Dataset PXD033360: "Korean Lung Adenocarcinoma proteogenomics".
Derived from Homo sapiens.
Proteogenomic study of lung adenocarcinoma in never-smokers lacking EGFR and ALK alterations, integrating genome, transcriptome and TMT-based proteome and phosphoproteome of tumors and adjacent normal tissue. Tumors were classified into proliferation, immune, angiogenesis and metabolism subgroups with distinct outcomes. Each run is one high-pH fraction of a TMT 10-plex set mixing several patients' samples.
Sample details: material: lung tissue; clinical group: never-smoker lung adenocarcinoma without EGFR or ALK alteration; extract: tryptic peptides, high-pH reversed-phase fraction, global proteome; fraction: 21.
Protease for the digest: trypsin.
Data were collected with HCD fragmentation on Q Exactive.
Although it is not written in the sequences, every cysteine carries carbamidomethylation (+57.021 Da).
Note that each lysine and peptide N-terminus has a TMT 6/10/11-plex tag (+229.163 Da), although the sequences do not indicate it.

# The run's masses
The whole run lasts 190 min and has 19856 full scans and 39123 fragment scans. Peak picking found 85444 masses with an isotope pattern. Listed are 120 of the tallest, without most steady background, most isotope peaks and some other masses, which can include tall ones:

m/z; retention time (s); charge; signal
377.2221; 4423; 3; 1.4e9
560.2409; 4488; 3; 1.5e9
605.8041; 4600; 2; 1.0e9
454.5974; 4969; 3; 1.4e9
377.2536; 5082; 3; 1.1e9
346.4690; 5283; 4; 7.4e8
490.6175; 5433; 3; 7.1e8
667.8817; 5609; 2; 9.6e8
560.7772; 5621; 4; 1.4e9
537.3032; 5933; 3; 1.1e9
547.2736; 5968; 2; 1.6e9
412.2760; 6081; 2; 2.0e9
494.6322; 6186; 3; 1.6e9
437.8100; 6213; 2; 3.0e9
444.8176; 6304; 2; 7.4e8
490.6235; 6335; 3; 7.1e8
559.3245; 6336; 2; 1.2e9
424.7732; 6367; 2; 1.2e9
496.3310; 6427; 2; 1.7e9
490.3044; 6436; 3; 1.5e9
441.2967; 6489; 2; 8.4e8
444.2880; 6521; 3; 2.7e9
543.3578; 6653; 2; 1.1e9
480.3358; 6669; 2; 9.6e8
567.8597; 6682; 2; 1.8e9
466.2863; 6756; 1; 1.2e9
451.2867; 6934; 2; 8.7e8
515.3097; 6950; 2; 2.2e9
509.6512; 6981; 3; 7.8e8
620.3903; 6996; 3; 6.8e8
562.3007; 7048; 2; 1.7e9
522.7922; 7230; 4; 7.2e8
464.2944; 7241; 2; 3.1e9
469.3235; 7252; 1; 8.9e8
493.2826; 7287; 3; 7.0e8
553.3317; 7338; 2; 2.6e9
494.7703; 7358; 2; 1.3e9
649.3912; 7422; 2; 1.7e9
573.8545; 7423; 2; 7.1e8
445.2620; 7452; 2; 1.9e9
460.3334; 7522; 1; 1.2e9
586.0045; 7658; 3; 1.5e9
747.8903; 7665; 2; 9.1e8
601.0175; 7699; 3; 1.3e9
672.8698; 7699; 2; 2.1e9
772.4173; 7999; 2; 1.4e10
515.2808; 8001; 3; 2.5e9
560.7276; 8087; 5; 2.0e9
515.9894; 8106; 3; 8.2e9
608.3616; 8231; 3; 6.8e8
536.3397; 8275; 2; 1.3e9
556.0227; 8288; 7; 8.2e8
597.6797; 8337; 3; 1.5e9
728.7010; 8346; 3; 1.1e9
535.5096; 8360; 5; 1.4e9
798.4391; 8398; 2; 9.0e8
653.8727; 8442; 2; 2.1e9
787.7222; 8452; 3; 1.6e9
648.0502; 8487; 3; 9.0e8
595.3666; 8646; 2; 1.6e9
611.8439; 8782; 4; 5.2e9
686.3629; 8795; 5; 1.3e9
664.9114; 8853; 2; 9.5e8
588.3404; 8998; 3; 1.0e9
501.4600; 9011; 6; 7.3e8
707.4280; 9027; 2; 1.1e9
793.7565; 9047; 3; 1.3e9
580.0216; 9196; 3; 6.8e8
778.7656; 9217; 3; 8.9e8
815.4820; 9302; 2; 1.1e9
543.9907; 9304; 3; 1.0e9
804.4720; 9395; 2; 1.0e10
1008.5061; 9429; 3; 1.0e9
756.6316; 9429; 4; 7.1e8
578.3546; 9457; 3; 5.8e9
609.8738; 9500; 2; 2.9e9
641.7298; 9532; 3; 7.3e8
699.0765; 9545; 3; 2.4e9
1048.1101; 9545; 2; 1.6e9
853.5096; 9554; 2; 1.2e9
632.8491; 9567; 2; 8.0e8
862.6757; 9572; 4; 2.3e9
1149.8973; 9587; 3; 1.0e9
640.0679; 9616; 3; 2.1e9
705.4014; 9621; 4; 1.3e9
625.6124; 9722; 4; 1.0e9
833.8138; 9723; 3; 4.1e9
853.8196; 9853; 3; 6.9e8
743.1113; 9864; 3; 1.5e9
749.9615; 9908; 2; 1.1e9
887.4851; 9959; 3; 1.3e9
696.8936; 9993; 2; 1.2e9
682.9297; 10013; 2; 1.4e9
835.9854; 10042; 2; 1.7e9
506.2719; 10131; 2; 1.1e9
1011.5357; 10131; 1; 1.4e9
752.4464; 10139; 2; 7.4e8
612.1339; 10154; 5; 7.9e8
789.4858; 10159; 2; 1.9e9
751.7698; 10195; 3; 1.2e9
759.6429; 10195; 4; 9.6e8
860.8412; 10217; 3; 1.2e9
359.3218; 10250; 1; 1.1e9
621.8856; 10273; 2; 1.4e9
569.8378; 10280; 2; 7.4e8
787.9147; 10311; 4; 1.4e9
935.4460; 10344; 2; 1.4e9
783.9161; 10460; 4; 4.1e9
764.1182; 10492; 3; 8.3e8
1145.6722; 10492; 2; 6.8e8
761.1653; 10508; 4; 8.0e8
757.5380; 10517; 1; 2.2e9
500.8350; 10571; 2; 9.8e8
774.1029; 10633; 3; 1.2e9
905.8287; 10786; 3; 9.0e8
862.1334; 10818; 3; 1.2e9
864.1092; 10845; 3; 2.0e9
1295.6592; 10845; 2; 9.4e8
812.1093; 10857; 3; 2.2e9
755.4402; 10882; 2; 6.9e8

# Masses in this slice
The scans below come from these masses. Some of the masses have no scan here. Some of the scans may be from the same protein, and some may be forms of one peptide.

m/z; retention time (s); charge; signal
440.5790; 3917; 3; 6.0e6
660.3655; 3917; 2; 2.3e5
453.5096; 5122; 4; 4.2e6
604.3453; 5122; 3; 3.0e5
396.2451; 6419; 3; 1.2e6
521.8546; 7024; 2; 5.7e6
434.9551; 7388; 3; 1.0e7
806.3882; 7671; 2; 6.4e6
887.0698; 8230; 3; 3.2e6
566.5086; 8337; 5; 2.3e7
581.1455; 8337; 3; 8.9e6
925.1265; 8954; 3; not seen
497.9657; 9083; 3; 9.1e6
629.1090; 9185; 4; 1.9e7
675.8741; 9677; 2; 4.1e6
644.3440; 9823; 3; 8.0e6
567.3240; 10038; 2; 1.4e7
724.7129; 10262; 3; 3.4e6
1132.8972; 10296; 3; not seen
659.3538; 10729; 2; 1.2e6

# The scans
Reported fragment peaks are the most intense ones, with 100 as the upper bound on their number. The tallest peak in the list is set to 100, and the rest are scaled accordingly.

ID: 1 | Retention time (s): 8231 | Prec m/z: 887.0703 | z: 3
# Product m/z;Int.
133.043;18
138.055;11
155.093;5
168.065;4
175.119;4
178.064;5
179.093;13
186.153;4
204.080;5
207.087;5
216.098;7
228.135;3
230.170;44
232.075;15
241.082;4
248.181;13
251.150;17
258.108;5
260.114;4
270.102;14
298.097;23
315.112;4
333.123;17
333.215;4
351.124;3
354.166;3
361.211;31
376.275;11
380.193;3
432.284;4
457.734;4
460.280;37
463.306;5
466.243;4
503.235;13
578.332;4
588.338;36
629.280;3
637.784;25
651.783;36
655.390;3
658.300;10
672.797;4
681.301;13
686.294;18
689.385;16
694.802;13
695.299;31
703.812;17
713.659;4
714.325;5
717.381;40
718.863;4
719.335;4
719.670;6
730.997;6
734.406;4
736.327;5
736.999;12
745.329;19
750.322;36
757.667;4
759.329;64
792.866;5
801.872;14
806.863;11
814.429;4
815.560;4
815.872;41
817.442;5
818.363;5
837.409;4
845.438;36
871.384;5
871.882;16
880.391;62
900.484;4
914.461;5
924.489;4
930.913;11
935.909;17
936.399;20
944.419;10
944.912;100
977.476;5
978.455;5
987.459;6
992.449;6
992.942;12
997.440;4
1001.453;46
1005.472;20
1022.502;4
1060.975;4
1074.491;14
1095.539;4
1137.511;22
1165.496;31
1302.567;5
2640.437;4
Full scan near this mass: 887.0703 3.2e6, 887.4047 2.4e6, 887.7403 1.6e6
Possible peptides:
1. MVQEQCCHSQLEELHCATGI, 0.98
Fragment matches: 944.912 is b13(2+), 759.329 is b10(2+), 880.391 is b12(2+), 1001.453 is b14(2+), 230.170 is tag ion, 815.872 is b11(2+), 717.381 is b4, 460.280 is b2, 651.783 is b8(2+), 845.438 is b5, 750.322 is b10-18(2+), 588.338 is b3, 695.299 is b9(2+), 361.211 is b1, 1165.496 is b7, 298.097 is int(CH), 1137.511 is a7, 936.399 is b13-17(2+), 1005.472 is b6, 686.294 is b9-18(2+), 133.043 is C(cam) immonium, 935.909 is b13-18(2+), 333.123 is int(CAT), 251.150 is int(LH), 871.882 is b12-17(2+), 689.385 is a4, 232.075 is int(CA), 270.102 is int(CH-28), 992.942 is b14-17(2+), 806.863 is b11-18(2+), 658.300 is y6, 216.098 is int(SQ), 987.459 is b6-18, 992.449 is b14-18(2+), 204.080 is int(CA-28), 817.442 is a5, 258.108 is int(QE), 1302.567 is b8, 871.384 is b12-18(2+), 977.476 is a6, 333.215 is a1, 466.243 is int(HSQL), 1060.975 is b15-18(2+), 315.112 is int(CAT-18), 432.284 is a2, 380.193 is int(ELH), 228.135 is int(VQ)

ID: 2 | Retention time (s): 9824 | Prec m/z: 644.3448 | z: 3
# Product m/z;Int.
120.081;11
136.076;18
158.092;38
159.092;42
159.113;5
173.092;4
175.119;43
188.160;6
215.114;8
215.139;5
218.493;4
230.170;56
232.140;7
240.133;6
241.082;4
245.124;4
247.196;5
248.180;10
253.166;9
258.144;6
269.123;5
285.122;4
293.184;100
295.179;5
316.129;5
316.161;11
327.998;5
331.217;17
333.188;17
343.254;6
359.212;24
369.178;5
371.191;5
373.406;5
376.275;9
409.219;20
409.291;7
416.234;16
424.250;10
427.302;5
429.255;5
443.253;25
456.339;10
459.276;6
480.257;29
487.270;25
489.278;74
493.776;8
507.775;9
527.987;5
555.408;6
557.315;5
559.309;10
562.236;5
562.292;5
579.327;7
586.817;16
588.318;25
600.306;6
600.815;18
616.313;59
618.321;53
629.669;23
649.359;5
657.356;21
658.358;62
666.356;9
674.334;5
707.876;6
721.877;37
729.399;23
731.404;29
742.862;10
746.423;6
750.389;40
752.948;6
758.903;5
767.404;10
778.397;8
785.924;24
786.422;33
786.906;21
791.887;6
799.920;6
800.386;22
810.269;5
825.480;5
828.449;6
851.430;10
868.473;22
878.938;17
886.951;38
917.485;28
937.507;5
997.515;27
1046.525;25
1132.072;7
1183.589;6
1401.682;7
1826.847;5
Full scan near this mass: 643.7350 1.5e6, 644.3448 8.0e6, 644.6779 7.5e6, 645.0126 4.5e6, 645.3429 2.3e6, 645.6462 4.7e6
Possible peptides:
1. EQELREWIEGVTGR, 0.99
Fragment matches: 489.278 is y5, 658.358 is y11(2+), 616.313 is b3, 230.170 is tag ion, 618.321 is y6, 175.119 is y1, 159.092 is W immonium, 750.389 is b10(2+), 158.092 is y1-17, 721.877 is b9(2+), 731.404 is y7, 917.485 is y8, 997.515 is b6-17, 1046.525 is y9, 588.318 is a3, 443.253 is b5(2+), 487.270 is b2, 359.212 is b1, 729.399 is b4, 868.473 is b5-17, 657.356 is b8(2+), 786.906 is y13(2+), 600.815 is b7(2+), 331.217 is a1, 333.188 is y3, 316.161 is y3-17, 507.775 is b6(2+), 778.397 is y13-17(2+), 215.114 is y2-17, 232.140 is y2, 1183.589 is b7-17, 240.133 is int(GVT-18), 600.306 is y6-18, 258.144 is int(GVT), 799.920 is b11(2+), 459.276 is a2, 316.129 is int(EW), 371.191 is int(QEL), 649.359 is y11-18(2+)

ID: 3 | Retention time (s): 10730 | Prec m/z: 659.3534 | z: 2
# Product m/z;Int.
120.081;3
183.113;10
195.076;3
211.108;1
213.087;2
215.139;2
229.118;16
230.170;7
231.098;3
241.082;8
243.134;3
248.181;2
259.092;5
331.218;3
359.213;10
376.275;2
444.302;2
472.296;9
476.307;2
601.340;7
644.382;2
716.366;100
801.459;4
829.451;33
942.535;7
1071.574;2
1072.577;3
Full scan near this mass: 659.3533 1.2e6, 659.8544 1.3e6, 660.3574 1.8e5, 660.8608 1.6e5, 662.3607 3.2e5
Possible peptides:
1. EIEDIIEEV, 0.99
Fragment matches: 716.366 is b4, 829.451 is b5, 229.118 is y2-18, 359.213 is b1, 472.296 is b2, 241.082 is int(EE-18), 601.340 is b3, 942.535 is b6, 230.170 is tag ion, 259.092 is int(EE), 801.459 is a5, 331.218 is a1, 231.098 is int(EE-28), 243.134 is int(IE), 1071.574 is b7, 444.302 is a2, 215.139 is int(IE-28)

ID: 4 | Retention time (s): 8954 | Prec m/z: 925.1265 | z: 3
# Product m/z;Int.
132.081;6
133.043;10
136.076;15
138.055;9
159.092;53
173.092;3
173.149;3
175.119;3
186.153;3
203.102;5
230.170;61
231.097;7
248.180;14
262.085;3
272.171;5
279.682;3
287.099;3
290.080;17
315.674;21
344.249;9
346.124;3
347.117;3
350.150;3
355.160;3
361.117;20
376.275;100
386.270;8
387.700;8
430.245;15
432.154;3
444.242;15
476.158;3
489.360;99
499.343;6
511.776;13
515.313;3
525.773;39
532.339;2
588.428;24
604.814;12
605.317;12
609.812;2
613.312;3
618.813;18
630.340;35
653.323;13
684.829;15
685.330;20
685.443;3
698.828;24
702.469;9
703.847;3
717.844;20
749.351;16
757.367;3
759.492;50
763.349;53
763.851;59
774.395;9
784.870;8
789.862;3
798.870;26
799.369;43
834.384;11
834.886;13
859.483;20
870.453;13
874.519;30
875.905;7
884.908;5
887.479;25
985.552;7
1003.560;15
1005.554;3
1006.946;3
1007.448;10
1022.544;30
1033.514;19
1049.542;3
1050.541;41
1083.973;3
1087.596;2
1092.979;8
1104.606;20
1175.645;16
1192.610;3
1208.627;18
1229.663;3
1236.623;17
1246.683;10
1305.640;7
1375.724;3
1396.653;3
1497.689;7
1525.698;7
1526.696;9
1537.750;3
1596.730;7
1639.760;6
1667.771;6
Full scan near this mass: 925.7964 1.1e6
Possible peptides:
1. REDSGLYWCEAATEDGNVLK with an M+2 precursor, 0.99
Fragment matches: 376.275 is y1, 489.360 is y2, 230.170 is tag ion, 763.851 is b10(2+)+i, 763.349 is b10(2+), 159.092 is W immonium, 759.492 is y5, 799.369 is b11(2+)+i, 1050.541 is b7, 525.773 is b7(2+), 630.340 is b3, 874.519 is y6, 1022.544 is a7, 798.870 is b11(2+), 887.479 is b6, 588.428 is y3, 698.828 is b9(2+), 315.674 is b3(2+), 361.117 is int(CEA), 859.483 is a6, 1104.606 is y8, 1033.514 is b7-17, 1208.627 is a8, 618.813 is b8(2+), 290.080 is int(CE), 1236.623 is b8, 1175.645 is y9, 136.076 is Y immonium, 1003.560 is y7, 444.242 is b6(2+), 870.453 is b6-17, 834.886 is b12(2+)+i, 834.384 is b12(2+), 1007.448 is b15(2+)+i, 133.043 is C(cam) immonium, 1246.683 is y10, 702.469 is y4, 1526.696 is b10+i, 774.395 is b5, 387.700 is b5(2+), 386.270 is b1, 1525.698 is b10, 875.905 is b13-18(2+), 1497.689 is a10, 985.552 is y7-18, 231.097 is int(TE), 1596.730 is b11, 1667.771 is b12, 203.102 is int(TE-28), 884.908 is b13(2+), 515.313 is b2, 476.158 is int(WCE), 757.367 is b5-17, 262.085 is int(CE-28), 1375.724 is y11, 1229.663 is y10-17, 432.154 is int(CEAA), 350.150 is int(YW), 173.092 is int(AT), 1006.946 is b15(2+), 346.124 is int(TED), 347.117 is int(WC), 1396.653 is b9, 613.312 is b3-17, 685.443 is y4-17, 789.862 is b11-18(2+), 287.099 is int(DGN), 1083.973 is b17-17(2+), 609.812 is b8-18(2+)

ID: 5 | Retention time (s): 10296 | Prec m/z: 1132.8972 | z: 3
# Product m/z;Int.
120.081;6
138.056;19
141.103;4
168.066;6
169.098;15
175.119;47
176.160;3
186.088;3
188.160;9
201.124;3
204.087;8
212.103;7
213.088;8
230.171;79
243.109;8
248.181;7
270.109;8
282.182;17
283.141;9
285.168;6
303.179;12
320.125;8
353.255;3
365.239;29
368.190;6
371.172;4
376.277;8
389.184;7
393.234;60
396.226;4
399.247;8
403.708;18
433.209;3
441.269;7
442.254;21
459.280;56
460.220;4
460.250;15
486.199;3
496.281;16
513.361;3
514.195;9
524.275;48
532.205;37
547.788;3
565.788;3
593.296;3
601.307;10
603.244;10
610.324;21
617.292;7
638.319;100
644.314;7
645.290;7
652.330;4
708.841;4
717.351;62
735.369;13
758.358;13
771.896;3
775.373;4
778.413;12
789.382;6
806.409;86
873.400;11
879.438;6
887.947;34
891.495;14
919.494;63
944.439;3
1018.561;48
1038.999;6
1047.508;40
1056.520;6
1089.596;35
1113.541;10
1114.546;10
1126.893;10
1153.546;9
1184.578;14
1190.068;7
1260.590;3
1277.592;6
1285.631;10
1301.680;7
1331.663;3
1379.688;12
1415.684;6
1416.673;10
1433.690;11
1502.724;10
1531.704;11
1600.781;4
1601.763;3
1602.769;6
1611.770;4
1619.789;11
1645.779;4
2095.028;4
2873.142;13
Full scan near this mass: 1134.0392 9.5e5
Possible peptides:
1. YMNPAIVAPDGFDIIDMTAGGQINSDQRR with an M+2 precursor, 0.99
Fragment matches: 638.319 is b3, 806.409 is b5, 230.171 is tag ion, 919.494 is b6, 717.351 is y13(2+), 393.234 is b1, 459.280 is y3, 1018.561 is b7, 524.275 is b2, 175.119 is y1, 1047.508 is y19(2+), 532.205 is int(PDGFD), 1089.596 is b8, 887.947 is y16(2+), 365.239 is a1, 442.254 is y3-17, 610.324 is a3, 282.182 is int(PAI), 496.281 is a2, 169.098 is int(PA), 1184.578 is y11-17, 891.495 is a6, 735.369 is b4, 758.358 is y6-17, 778.413 is a5, 1531.704 is y14-17, 1433.690 is y13, 601.307 is y11(2+), 1114.546 is y10-17+i, 1285.631 is y12-17, 1416.673 is y13-17, 1113.541 is y10-17, 1153.546 is y21(2+), 283.141 is int(NPA), 320.125 is int(DGF), 243.109 is int(GGQ), 213.088 is int(PD), 270.109 is int(PDG), 645.290 is int(PDGFDI), 1301.680 is b10, 644.314 is y5-17, 212.103 is int(NP), 441.269 is y3-18, 1038.999 is y19-17(2+), 285.168 is int(QR), 1415.684 is y13-18, 1056.520 is y9-17, 879.438 is y16-17(2+), 789.382 is b5-17, 120.081 is F immonium, 396.226 is int(NPAI), 708.841 is y13-17(2+), 141.103 is int(PA-28), 433.209 is int(GFDI), 565.788 is y10(2+), 186.088 is int(GQ)

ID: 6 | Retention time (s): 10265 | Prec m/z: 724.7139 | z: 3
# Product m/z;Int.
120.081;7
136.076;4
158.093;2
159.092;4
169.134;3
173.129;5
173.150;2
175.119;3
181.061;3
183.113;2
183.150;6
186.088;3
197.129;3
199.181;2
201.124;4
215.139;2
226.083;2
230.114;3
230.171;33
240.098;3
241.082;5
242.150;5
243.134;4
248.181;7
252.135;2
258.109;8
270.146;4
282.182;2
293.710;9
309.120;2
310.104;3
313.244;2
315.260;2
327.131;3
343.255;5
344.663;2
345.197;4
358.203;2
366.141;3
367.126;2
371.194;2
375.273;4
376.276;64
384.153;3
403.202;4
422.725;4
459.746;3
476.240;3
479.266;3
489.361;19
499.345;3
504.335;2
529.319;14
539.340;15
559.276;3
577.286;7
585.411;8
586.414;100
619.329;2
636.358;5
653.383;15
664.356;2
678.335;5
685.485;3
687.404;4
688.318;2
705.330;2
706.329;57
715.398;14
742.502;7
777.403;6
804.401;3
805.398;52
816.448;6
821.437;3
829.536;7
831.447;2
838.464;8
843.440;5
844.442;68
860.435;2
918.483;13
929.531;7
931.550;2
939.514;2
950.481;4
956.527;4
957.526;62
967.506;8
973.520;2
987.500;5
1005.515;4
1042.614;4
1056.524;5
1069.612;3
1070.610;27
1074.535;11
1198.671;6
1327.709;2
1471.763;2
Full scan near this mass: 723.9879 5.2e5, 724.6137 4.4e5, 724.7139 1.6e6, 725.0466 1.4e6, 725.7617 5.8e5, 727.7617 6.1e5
Possible peptides:
1. DMTEVISSLENANYK, 0.99
Fragment matches: 376.276 is y1, 706.329 is b4, 805.398 is b5, 230.171 is tag ion, 653.383 is y3, 539.340 is y2, 918.483 is b6, 1074.535 is b8-18, 838.464 is y5, 967.506 is y6, 577.286 is b3, 777.403 is a5, 987.500 is b7-18, 678.335 is a4, 636.358 is y3-17, 136.076 is Y immonium, 1005.515 is b7, 345.197 is b1, 950.481 is y6-17, 476.240 is b2, 821.437 is y5-17, 559.276 is b3-18, 688.318 is b4-18

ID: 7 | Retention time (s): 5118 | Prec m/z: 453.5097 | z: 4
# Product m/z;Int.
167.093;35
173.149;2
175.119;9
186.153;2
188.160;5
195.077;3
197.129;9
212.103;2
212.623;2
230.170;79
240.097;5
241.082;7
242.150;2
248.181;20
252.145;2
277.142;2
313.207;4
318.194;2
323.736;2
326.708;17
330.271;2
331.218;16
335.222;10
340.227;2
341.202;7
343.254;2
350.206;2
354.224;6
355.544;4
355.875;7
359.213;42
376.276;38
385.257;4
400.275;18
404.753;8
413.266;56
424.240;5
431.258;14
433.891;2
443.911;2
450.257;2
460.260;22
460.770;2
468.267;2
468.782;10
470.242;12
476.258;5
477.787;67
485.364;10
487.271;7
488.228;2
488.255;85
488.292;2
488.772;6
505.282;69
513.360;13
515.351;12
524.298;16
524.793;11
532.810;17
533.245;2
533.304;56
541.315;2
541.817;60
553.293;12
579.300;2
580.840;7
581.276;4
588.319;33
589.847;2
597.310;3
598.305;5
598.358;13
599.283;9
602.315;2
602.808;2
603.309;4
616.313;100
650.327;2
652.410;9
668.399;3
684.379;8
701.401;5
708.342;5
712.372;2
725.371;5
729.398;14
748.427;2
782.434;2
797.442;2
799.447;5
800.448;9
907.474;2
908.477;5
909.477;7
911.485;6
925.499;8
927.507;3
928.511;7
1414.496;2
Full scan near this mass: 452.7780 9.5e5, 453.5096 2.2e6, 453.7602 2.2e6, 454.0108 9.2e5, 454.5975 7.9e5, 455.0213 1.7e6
Possible peptides:
1. EEQLQEGVHRK, 0.99
Fragment matches: 616.313 is b3, 488.255 is b2, 230.170 is tag ion, 477.787 is y6(2+), 541.817 is y7(2+), 413.266 is y5(2+), 533.304 is y7-17(2+), 359.213 is b1, 376.276 is y1, 588.319 is a3, 460.260 is a2, 326.708 is y3-17(2+), 532.810 is y7-18(2+), 331.218 is a1, 729.398 is b4, 598.358 is y8(2+), 515.351 is y2-17, 470.242 is b2-18, 335.222 is y3(2+), 468.782 is y6-18(2+), 652.410 is y3-17, 599.283 is b3-17, 404.753 is y5-17(2+), 598.305 is b3-18, 701.401 is a4, 712.372 is b4-17, 589.847 is y8-17(2+), 242.150 is int(QL), 450.257 is int(GVHR)

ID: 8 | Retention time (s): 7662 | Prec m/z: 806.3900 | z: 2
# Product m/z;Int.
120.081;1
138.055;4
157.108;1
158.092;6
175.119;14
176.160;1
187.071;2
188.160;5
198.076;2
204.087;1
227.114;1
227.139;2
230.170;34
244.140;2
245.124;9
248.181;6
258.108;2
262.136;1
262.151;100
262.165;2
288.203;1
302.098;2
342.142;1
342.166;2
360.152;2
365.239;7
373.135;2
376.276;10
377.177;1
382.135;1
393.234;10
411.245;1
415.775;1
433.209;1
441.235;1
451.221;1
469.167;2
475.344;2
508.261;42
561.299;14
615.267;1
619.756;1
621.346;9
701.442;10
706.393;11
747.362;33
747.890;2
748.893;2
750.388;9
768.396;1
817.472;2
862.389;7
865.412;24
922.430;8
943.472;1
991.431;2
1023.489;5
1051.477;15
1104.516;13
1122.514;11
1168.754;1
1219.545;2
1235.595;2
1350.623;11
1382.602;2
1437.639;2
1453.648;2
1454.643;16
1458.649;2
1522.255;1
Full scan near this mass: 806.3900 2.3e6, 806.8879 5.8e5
Possible peptides:
1. YDIEDGEAIDSR, 0.99
Fragment matches: 262.151 is y2, 508.261 is b2, 230.170 is tag ion, 747.362 is y7, 865.412 is b5, 1051.477 is b7, 561.299 is y5, 175.119 is y1, 1104.516 is y10, 1350.623 is b10, 1122.514 is b8, 393.234 is b1, 621.346 is b3, 245.124 is y2-17, 750.388 is b4, 922.430 is b6, 862.389 is y8, 365.239 is a1, 158.092 is y1-17, 1023.489 is a7, 360.152 is y3-17, 991.431 is y9, 187.071 is int(GE), 1219.545 is y11, 258.108 is int(GEA), 373.135 is int(DGEA), 244.140 is y2-18, 1235.595 is b9, 302.098 is int(EDG), 377.177 is y3, 157.108 is y1-18

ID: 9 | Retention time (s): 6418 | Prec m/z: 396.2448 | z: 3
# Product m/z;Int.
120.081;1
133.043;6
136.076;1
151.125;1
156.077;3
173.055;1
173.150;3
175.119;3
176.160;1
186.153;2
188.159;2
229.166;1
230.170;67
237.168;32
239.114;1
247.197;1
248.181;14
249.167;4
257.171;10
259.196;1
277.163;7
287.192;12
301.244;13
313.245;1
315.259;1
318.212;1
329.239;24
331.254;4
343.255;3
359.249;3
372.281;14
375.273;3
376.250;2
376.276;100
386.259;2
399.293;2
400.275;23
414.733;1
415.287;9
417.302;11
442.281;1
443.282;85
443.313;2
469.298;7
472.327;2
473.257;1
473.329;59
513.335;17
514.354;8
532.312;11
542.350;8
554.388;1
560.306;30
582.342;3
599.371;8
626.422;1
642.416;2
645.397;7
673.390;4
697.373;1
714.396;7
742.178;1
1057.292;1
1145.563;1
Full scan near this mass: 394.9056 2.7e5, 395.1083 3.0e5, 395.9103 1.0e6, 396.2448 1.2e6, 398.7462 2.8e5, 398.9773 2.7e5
Possible peptides:
1. VNVGDPK, 0.99
Fragment matches: 376.276 is y1, 443.282 is b2, 230.170 is tag ion, 473.329 is y2, 237.168 is y2(2+), 329.239 is b1, 301.244 is a1, 415.287 is a2, 542.350 is b3, 599.371 is b4, 514.354 is a3, 714.396 is b5, 359.249 is y1-17, 582.342 is b4-17, 697.373 is b5-17, 173.055 is int(GD)

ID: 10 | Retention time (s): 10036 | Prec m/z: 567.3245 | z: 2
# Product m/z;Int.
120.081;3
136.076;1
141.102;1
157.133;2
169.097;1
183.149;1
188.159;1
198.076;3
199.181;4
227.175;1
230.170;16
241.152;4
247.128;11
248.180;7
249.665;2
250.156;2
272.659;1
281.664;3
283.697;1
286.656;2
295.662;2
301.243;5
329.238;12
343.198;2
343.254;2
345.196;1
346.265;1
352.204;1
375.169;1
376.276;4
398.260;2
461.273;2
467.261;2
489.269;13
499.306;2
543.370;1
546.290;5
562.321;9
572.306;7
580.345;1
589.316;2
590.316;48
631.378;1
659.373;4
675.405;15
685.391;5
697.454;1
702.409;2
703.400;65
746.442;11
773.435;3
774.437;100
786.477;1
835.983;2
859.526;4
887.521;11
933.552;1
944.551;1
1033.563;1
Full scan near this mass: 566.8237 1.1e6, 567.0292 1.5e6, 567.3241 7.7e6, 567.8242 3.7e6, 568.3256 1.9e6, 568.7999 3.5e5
Possible peptides:
1. VCTLAIID, 0.99
Fragment matches: 774.437 is b5, 703.400 is b4, 590.316 is b3, 230.170 is tag ion, 675.405 is a4, 489.269 is b2, 329.238 is b1, 247.128 is y2, 887.521 is b6, 746.442 is a5, 562.321 is a3, 572.306 is b3-18, 301.243 is a1, 685.391 is b4-18, 859.526 is a6, 199.181 is int(II-28), 461.273 is a2, 227.175 is int(II), 375.169 is int(CTL)

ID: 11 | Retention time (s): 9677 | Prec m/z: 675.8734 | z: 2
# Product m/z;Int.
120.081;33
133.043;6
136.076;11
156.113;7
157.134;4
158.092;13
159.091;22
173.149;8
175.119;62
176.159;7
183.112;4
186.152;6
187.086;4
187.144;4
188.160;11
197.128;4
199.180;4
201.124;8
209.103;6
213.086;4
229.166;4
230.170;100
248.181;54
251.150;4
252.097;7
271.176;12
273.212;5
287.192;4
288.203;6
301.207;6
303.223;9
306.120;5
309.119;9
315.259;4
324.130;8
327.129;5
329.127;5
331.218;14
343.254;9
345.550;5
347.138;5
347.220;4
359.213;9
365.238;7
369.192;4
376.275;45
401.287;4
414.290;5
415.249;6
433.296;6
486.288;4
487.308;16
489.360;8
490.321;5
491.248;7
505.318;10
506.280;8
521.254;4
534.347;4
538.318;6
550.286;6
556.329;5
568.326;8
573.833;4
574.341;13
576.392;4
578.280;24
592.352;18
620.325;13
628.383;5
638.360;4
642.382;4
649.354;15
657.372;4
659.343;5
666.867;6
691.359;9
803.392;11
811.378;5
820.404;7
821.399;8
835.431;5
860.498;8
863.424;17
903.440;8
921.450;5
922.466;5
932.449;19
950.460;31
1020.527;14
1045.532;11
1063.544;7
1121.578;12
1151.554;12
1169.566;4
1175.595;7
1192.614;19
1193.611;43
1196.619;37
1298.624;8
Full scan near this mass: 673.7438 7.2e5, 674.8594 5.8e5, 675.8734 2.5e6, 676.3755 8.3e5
Possible peptides:
1. TCSVWSLLR, 0.99
Fragment matches: 230.170 is tag ion, 175.119 is y1, 950.460 is b6, 578.280 is b3, 159.091 is W immonium, 932.449 is b6-18, 863.424 is b5, 331.218 is b1, 1020.527 is y8, 158.092 is y1-17, 271.176 is y2-17, 1045.532 is b7-18, 303.223 is a1, 860.498 is y7, 491.248 is b2, 1063.544 is b7, 133.043 is C(cam) immonium, 666.867 is parent-18(2+), 550.286 is a3, 288.203 is y2, 329.127 is int(CSV-18), 835.431 is a5, 659.343 is b4-18, 347.138 is int(CSV), 922.466 is a6, 657.372 is y5-17, 401.287 is y3

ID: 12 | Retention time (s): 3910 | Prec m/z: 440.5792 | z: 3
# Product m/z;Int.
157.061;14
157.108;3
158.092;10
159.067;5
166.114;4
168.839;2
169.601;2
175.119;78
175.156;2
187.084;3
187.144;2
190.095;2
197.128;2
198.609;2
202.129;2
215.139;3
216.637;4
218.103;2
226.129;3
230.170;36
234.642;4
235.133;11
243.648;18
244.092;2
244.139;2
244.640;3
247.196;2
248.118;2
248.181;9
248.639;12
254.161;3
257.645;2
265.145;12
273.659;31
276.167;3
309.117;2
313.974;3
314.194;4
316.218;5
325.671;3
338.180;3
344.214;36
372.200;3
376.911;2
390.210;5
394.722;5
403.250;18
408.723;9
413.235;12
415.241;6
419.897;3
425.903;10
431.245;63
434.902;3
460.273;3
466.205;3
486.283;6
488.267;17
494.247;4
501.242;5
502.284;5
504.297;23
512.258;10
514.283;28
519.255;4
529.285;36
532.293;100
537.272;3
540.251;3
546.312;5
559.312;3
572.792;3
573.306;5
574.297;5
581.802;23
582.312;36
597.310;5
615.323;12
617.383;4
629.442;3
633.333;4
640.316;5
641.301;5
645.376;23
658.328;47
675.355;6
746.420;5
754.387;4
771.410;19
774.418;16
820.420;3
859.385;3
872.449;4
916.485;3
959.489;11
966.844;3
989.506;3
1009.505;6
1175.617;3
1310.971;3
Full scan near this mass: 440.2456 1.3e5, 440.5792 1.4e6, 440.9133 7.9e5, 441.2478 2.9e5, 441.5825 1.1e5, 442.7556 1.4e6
Possible peptides:
1. NSTIENTRR, 0.99
Fragment matches: 532.293 is b3, 175.119 is y1, 431.245 is b2, 658.328 is y5-17, 344.214 is b1, 230.170 is tag ion, 529.285 is y4-17, 273.659 is y4(2+), 514.283 is b3-18, 504.297 is a3, 645.376 is b4, 771.410 is y6-17, 403.250 is a2, 774.418 is b5, 413.235 is b2-18, 265.145 is y4-17(2+), 959.489 is y8-17, 158.092 is y1-17, 675.355 is y5, 415.241 is y3-17, 316.218 is a1, 394.722 is y6(2+), 573.306 is b8(2+), 546.312 is y4, 501.242 is int(ENTR), 746.420 is a5, 166.114 is y2(2+), 617.383 is a4, 216.637 is y3(2+), 314.194 is y2-17, 338.180 is y5(2+), 989.506 is b7, 372.200 is int(NTR), 434.902 is parent-17(3+), 157.108 is y1-18, 215.139 is int(TI), 244.092 is int(EN), 187.144 is int(TI-28), 197.128 is int(TI-18)

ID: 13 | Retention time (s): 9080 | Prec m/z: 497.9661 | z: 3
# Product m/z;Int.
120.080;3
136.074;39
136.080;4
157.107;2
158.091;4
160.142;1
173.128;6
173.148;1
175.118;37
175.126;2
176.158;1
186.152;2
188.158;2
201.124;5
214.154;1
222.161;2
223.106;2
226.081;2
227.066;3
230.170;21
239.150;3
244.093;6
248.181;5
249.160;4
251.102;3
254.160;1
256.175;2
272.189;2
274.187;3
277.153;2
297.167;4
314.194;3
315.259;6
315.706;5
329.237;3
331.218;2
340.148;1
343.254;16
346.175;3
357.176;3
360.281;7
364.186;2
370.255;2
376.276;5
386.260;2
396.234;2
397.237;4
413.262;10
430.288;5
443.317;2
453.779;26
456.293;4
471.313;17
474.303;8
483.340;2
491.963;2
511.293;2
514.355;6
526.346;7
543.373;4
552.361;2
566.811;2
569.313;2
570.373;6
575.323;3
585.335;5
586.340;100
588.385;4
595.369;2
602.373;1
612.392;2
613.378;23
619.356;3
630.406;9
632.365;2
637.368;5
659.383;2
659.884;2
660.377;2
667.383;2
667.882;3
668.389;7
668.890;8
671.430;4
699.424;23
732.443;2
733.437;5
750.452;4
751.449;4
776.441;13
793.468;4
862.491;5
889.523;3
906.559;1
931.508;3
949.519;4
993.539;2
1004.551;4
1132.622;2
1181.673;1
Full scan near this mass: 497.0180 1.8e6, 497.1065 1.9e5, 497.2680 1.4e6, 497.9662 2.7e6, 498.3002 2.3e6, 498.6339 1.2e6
Possible peptides:
1. LQDLYSIVRR, 0.99
Fragment matches: 586.340 is b3, 136.074 is Y immonium, 175.118 is y1, 453.779 is y7(2+), 699.424 is b4, 613.378 is y5-17, 230.170 is tag ion, 471.313 is b2, 343.254 is b1, 776.441 is y6-17, 413.262 is y3-17, 630.406 is y5, 526.346 is y4-17, 315.259 is a1, 244.093 is int(QD), 173.128 is int(SI-28), 862.491 is b5, 430.288 is y3, 201.124 is int(SI), 315.706 is y5(2+), 793.468 is y6, 158.091 is y1-17, 397.237 is y6(2+), 249.160 is int(LY-28), 949.519 is b6, 456.293 is int(SIVR), 543.373 is y4, 1004.551 is y8-17, 671.430 is a4, 357.176 is int(QDL), 575.323 is y9(2+), 346.175 is int(LYS-18), 314.194 is y2-17, 931.508 is b6-18, 251.102 is int(YS), 889.523 is y7-17, 569.313 is b3-17, 364.186 is int(LYS), 491.963 is parent-18(3+), 157.107 is y1-18, 443.317 is a2, 256.175 is int(VR), 566.811 is y9-17(2+), 277.153 is int(LY), 612.392 is y5-18, 331.218 is y2, 511.293 is y8(2+), 272.189 is y4(2+), 223.106 is int(YS-28), 906.559 is y7

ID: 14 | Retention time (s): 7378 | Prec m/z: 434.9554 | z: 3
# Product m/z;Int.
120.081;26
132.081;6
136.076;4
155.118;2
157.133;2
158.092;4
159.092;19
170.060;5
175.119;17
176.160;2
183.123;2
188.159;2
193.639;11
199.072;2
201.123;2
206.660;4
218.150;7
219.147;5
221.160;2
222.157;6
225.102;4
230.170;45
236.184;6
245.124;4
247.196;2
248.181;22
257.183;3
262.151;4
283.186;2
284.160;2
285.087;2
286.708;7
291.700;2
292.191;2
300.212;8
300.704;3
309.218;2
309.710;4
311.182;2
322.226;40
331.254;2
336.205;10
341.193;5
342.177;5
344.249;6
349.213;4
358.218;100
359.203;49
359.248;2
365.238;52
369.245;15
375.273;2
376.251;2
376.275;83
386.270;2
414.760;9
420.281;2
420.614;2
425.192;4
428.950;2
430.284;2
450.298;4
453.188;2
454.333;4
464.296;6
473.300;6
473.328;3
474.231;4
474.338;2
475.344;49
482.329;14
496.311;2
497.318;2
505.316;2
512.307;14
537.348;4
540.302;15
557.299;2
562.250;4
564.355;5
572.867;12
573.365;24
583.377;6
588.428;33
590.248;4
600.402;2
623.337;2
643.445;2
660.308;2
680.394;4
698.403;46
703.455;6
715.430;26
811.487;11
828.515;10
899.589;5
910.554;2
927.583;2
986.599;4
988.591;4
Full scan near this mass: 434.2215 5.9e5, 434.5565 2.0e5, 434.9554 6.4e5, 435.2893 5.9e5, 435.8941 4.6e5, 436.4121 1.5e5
Possible peptides:
1. RLTDLVK, 0.98
Fragment matches: 358.218 is b4(2+), 376.275 is y1, 475.344 is y2, 698.403 is b4-17, 230.170 is tag ion, 588.428 is y3, 715.430 is b4, 482.329 is b2-17, 193.639 is b1(2+), 811.487 is b5-17, 828.515 is b5, 414.760 is b5(2+), 583.377 is b3-17, 703.455 is y4, 464.296 is b6(2+), 899.589 is a6, 349.213 is b4-18(2+), 300.704 is b3(2+), 292.191 is b3-17(2+), 910.554 is b6-17, 386.270 is b1, 291.700 is b3-18(2+), 428.950 is parent-18(3+), 359.248 is y1-17, 600.402 is b3, 927.583 is b6

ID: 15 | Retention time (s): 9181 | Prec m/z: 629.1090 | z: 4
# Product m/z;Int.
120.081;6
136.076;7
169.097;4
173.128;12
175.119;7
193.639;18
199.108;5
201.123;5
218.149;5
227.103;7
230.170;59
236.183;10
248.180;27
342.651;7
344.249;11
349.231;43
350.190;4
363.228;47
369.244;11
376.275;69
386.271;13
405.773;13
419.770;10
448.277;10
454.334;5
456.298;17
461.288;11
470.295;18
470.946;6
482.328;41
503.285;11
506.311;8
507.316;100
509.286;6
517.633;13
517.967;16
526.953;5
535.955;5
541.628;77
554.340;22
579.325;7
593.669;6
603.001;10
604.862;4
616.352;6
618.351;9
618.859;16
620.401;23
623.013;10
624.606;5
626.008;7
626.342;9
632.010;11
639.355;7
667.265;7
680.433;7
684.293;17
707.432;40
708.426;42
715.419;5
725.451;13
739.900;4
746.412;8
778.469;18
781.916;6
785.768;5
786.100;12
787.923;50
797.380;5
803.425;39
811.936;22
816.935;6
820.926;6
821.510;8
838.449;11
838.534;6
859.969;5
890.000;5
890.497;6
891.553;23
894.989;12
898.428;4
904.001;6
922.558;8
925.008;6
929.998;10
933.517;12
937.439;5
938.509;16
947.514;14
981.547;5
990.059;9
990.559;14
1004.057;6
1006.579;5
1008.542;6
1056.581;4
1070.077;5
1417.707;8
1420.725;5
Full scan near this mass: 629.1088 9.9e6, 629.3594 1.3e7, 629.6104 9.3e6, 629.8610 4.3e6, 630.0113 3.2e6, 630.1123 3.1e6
Possible peptides:
1. RLPELTPAERDDLASIMK, 0.99
Fragment matches: 507.316 is y2, 541.628 is b12(3+), 376.275 is y1, 230.170 is tag ion, 787.923 is y12(2+), 363.228 is b4(2+), 708.426 is b4-17, 482.328 is b2-17, 707.432 is y4, 803.425 is b12-17(2+), 620.401 is y3, 891.553 is y6, 811.936 is b12(2+), 554.340 is b8(2+), 193.639 is b1(2+), 470.295 is b6(2+), 778.469 is y5, 684.293 is int(PAERDD), 618.859 is b9(2+), 938.509 is b15-18(2+), 947.514 is b15(2+), 386.271 is b1, 725.451 is b4, 173.128 is int(SI-28), 894.989 is y14(2+), 503.285 is b11(3+), 461.288 is b6-18(2+), 838.449 is y13(2+), 632.010 is b15(3+), 603.001 is b14(3+), 419.770 is b5(2+), 821.510 is b5-17, 922.558 is b6-17, 227.103 is int(PE), 579.325 is b13(3+), 639.355 is y9(2+), 904.001 is b14(2+), 838.534 is b5, 1004.057 is b16(2+), 199.108 is int(TP), 201.123 is int(SI), 859.969 is b13-17(2+), 624.606 is parent-18(4+), 1006.579 is y7, 169.097 is int(PA)

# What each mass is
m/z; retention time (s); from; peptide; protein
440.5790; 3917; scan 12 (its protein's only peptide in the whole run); NSTIENTRR; SMAD5 (or a close relative) (rests on one peptide)
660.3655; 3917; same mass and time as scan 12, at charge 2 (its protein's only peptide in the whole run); NSTIENTRR; SMAD5 (or a close relative) (rests on one peptide)
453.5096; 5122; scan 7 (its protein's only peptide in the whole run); EEQLQEGVHRK; FCGR1A (or a close relative) (rests on one peptide)
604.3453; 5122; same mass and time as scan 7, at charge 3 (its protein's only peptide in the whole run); EEQLQEGVHRK; FCGR1A (or a close relative) (rests on one peptide)
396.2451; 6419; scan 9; VNVGDPK; C2
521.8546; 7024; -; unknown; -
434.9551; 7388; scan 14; RLTDLVK; VPS26A
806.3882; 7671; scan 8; YDIEDGEAIDSR; IQGAP2
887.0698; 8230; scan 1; MVQEQCCHSQLEELHCATGI; FBLN1
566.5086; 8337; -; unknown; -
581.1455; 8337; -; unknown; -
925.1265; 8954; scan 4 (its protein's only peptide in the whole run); REDSGLYWCEAATEDGNVLK with an M+2 precursor; FCGR1A (rests on one peptide)
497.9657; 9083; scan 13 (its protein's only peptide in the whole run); LQDLYSIVRR; COL18A1 (rests on one peptide)
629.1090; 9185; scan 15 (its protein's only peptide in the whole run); RLPELTPAERDDLASIMK; GALT (rests on one peptide)
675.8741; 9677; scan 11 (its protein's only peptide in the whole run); TCSVWSLLR; MTMR3 (rests on one peptide)
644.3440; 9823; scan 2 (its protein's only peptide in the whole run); EQELREWIEGVTGR; CNN1 (rests on one peptide)
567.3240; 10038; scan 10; VCTLAIID; RPL30
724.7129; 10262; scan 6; DMTEVISSLENANYK; C2
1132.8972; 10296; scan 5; YMNPAIVAPDGFDIIDMTAGGQINSDQRR with an M+2 precursor; IQGAP2
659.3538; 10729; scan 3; EIEDIIEEV; IQGAP2

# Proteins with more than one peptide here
- Scans 3, 5 and 8: 3 peptides of Ras GTPase-activating-like protein IQGAP2 (IQGAP2, Q13576). These scans cover residues 639-647, 1108-1136 and 1286-1297 of its 1575 residues.
- Scans 4 and 7: 2 peptides of High affinity immunoglobulin gamma Fc receptor I (FCGR1A, P12314). These scans cover residues 252-271 and 358-368 of its 374 residues. 1 of the peptides could also come from a close relative.
- Scans 6 and 9: 2 peptides of Complement C2 (C2, P06681). These scans cover residues 315-329 and 520-526 of its 752 residues.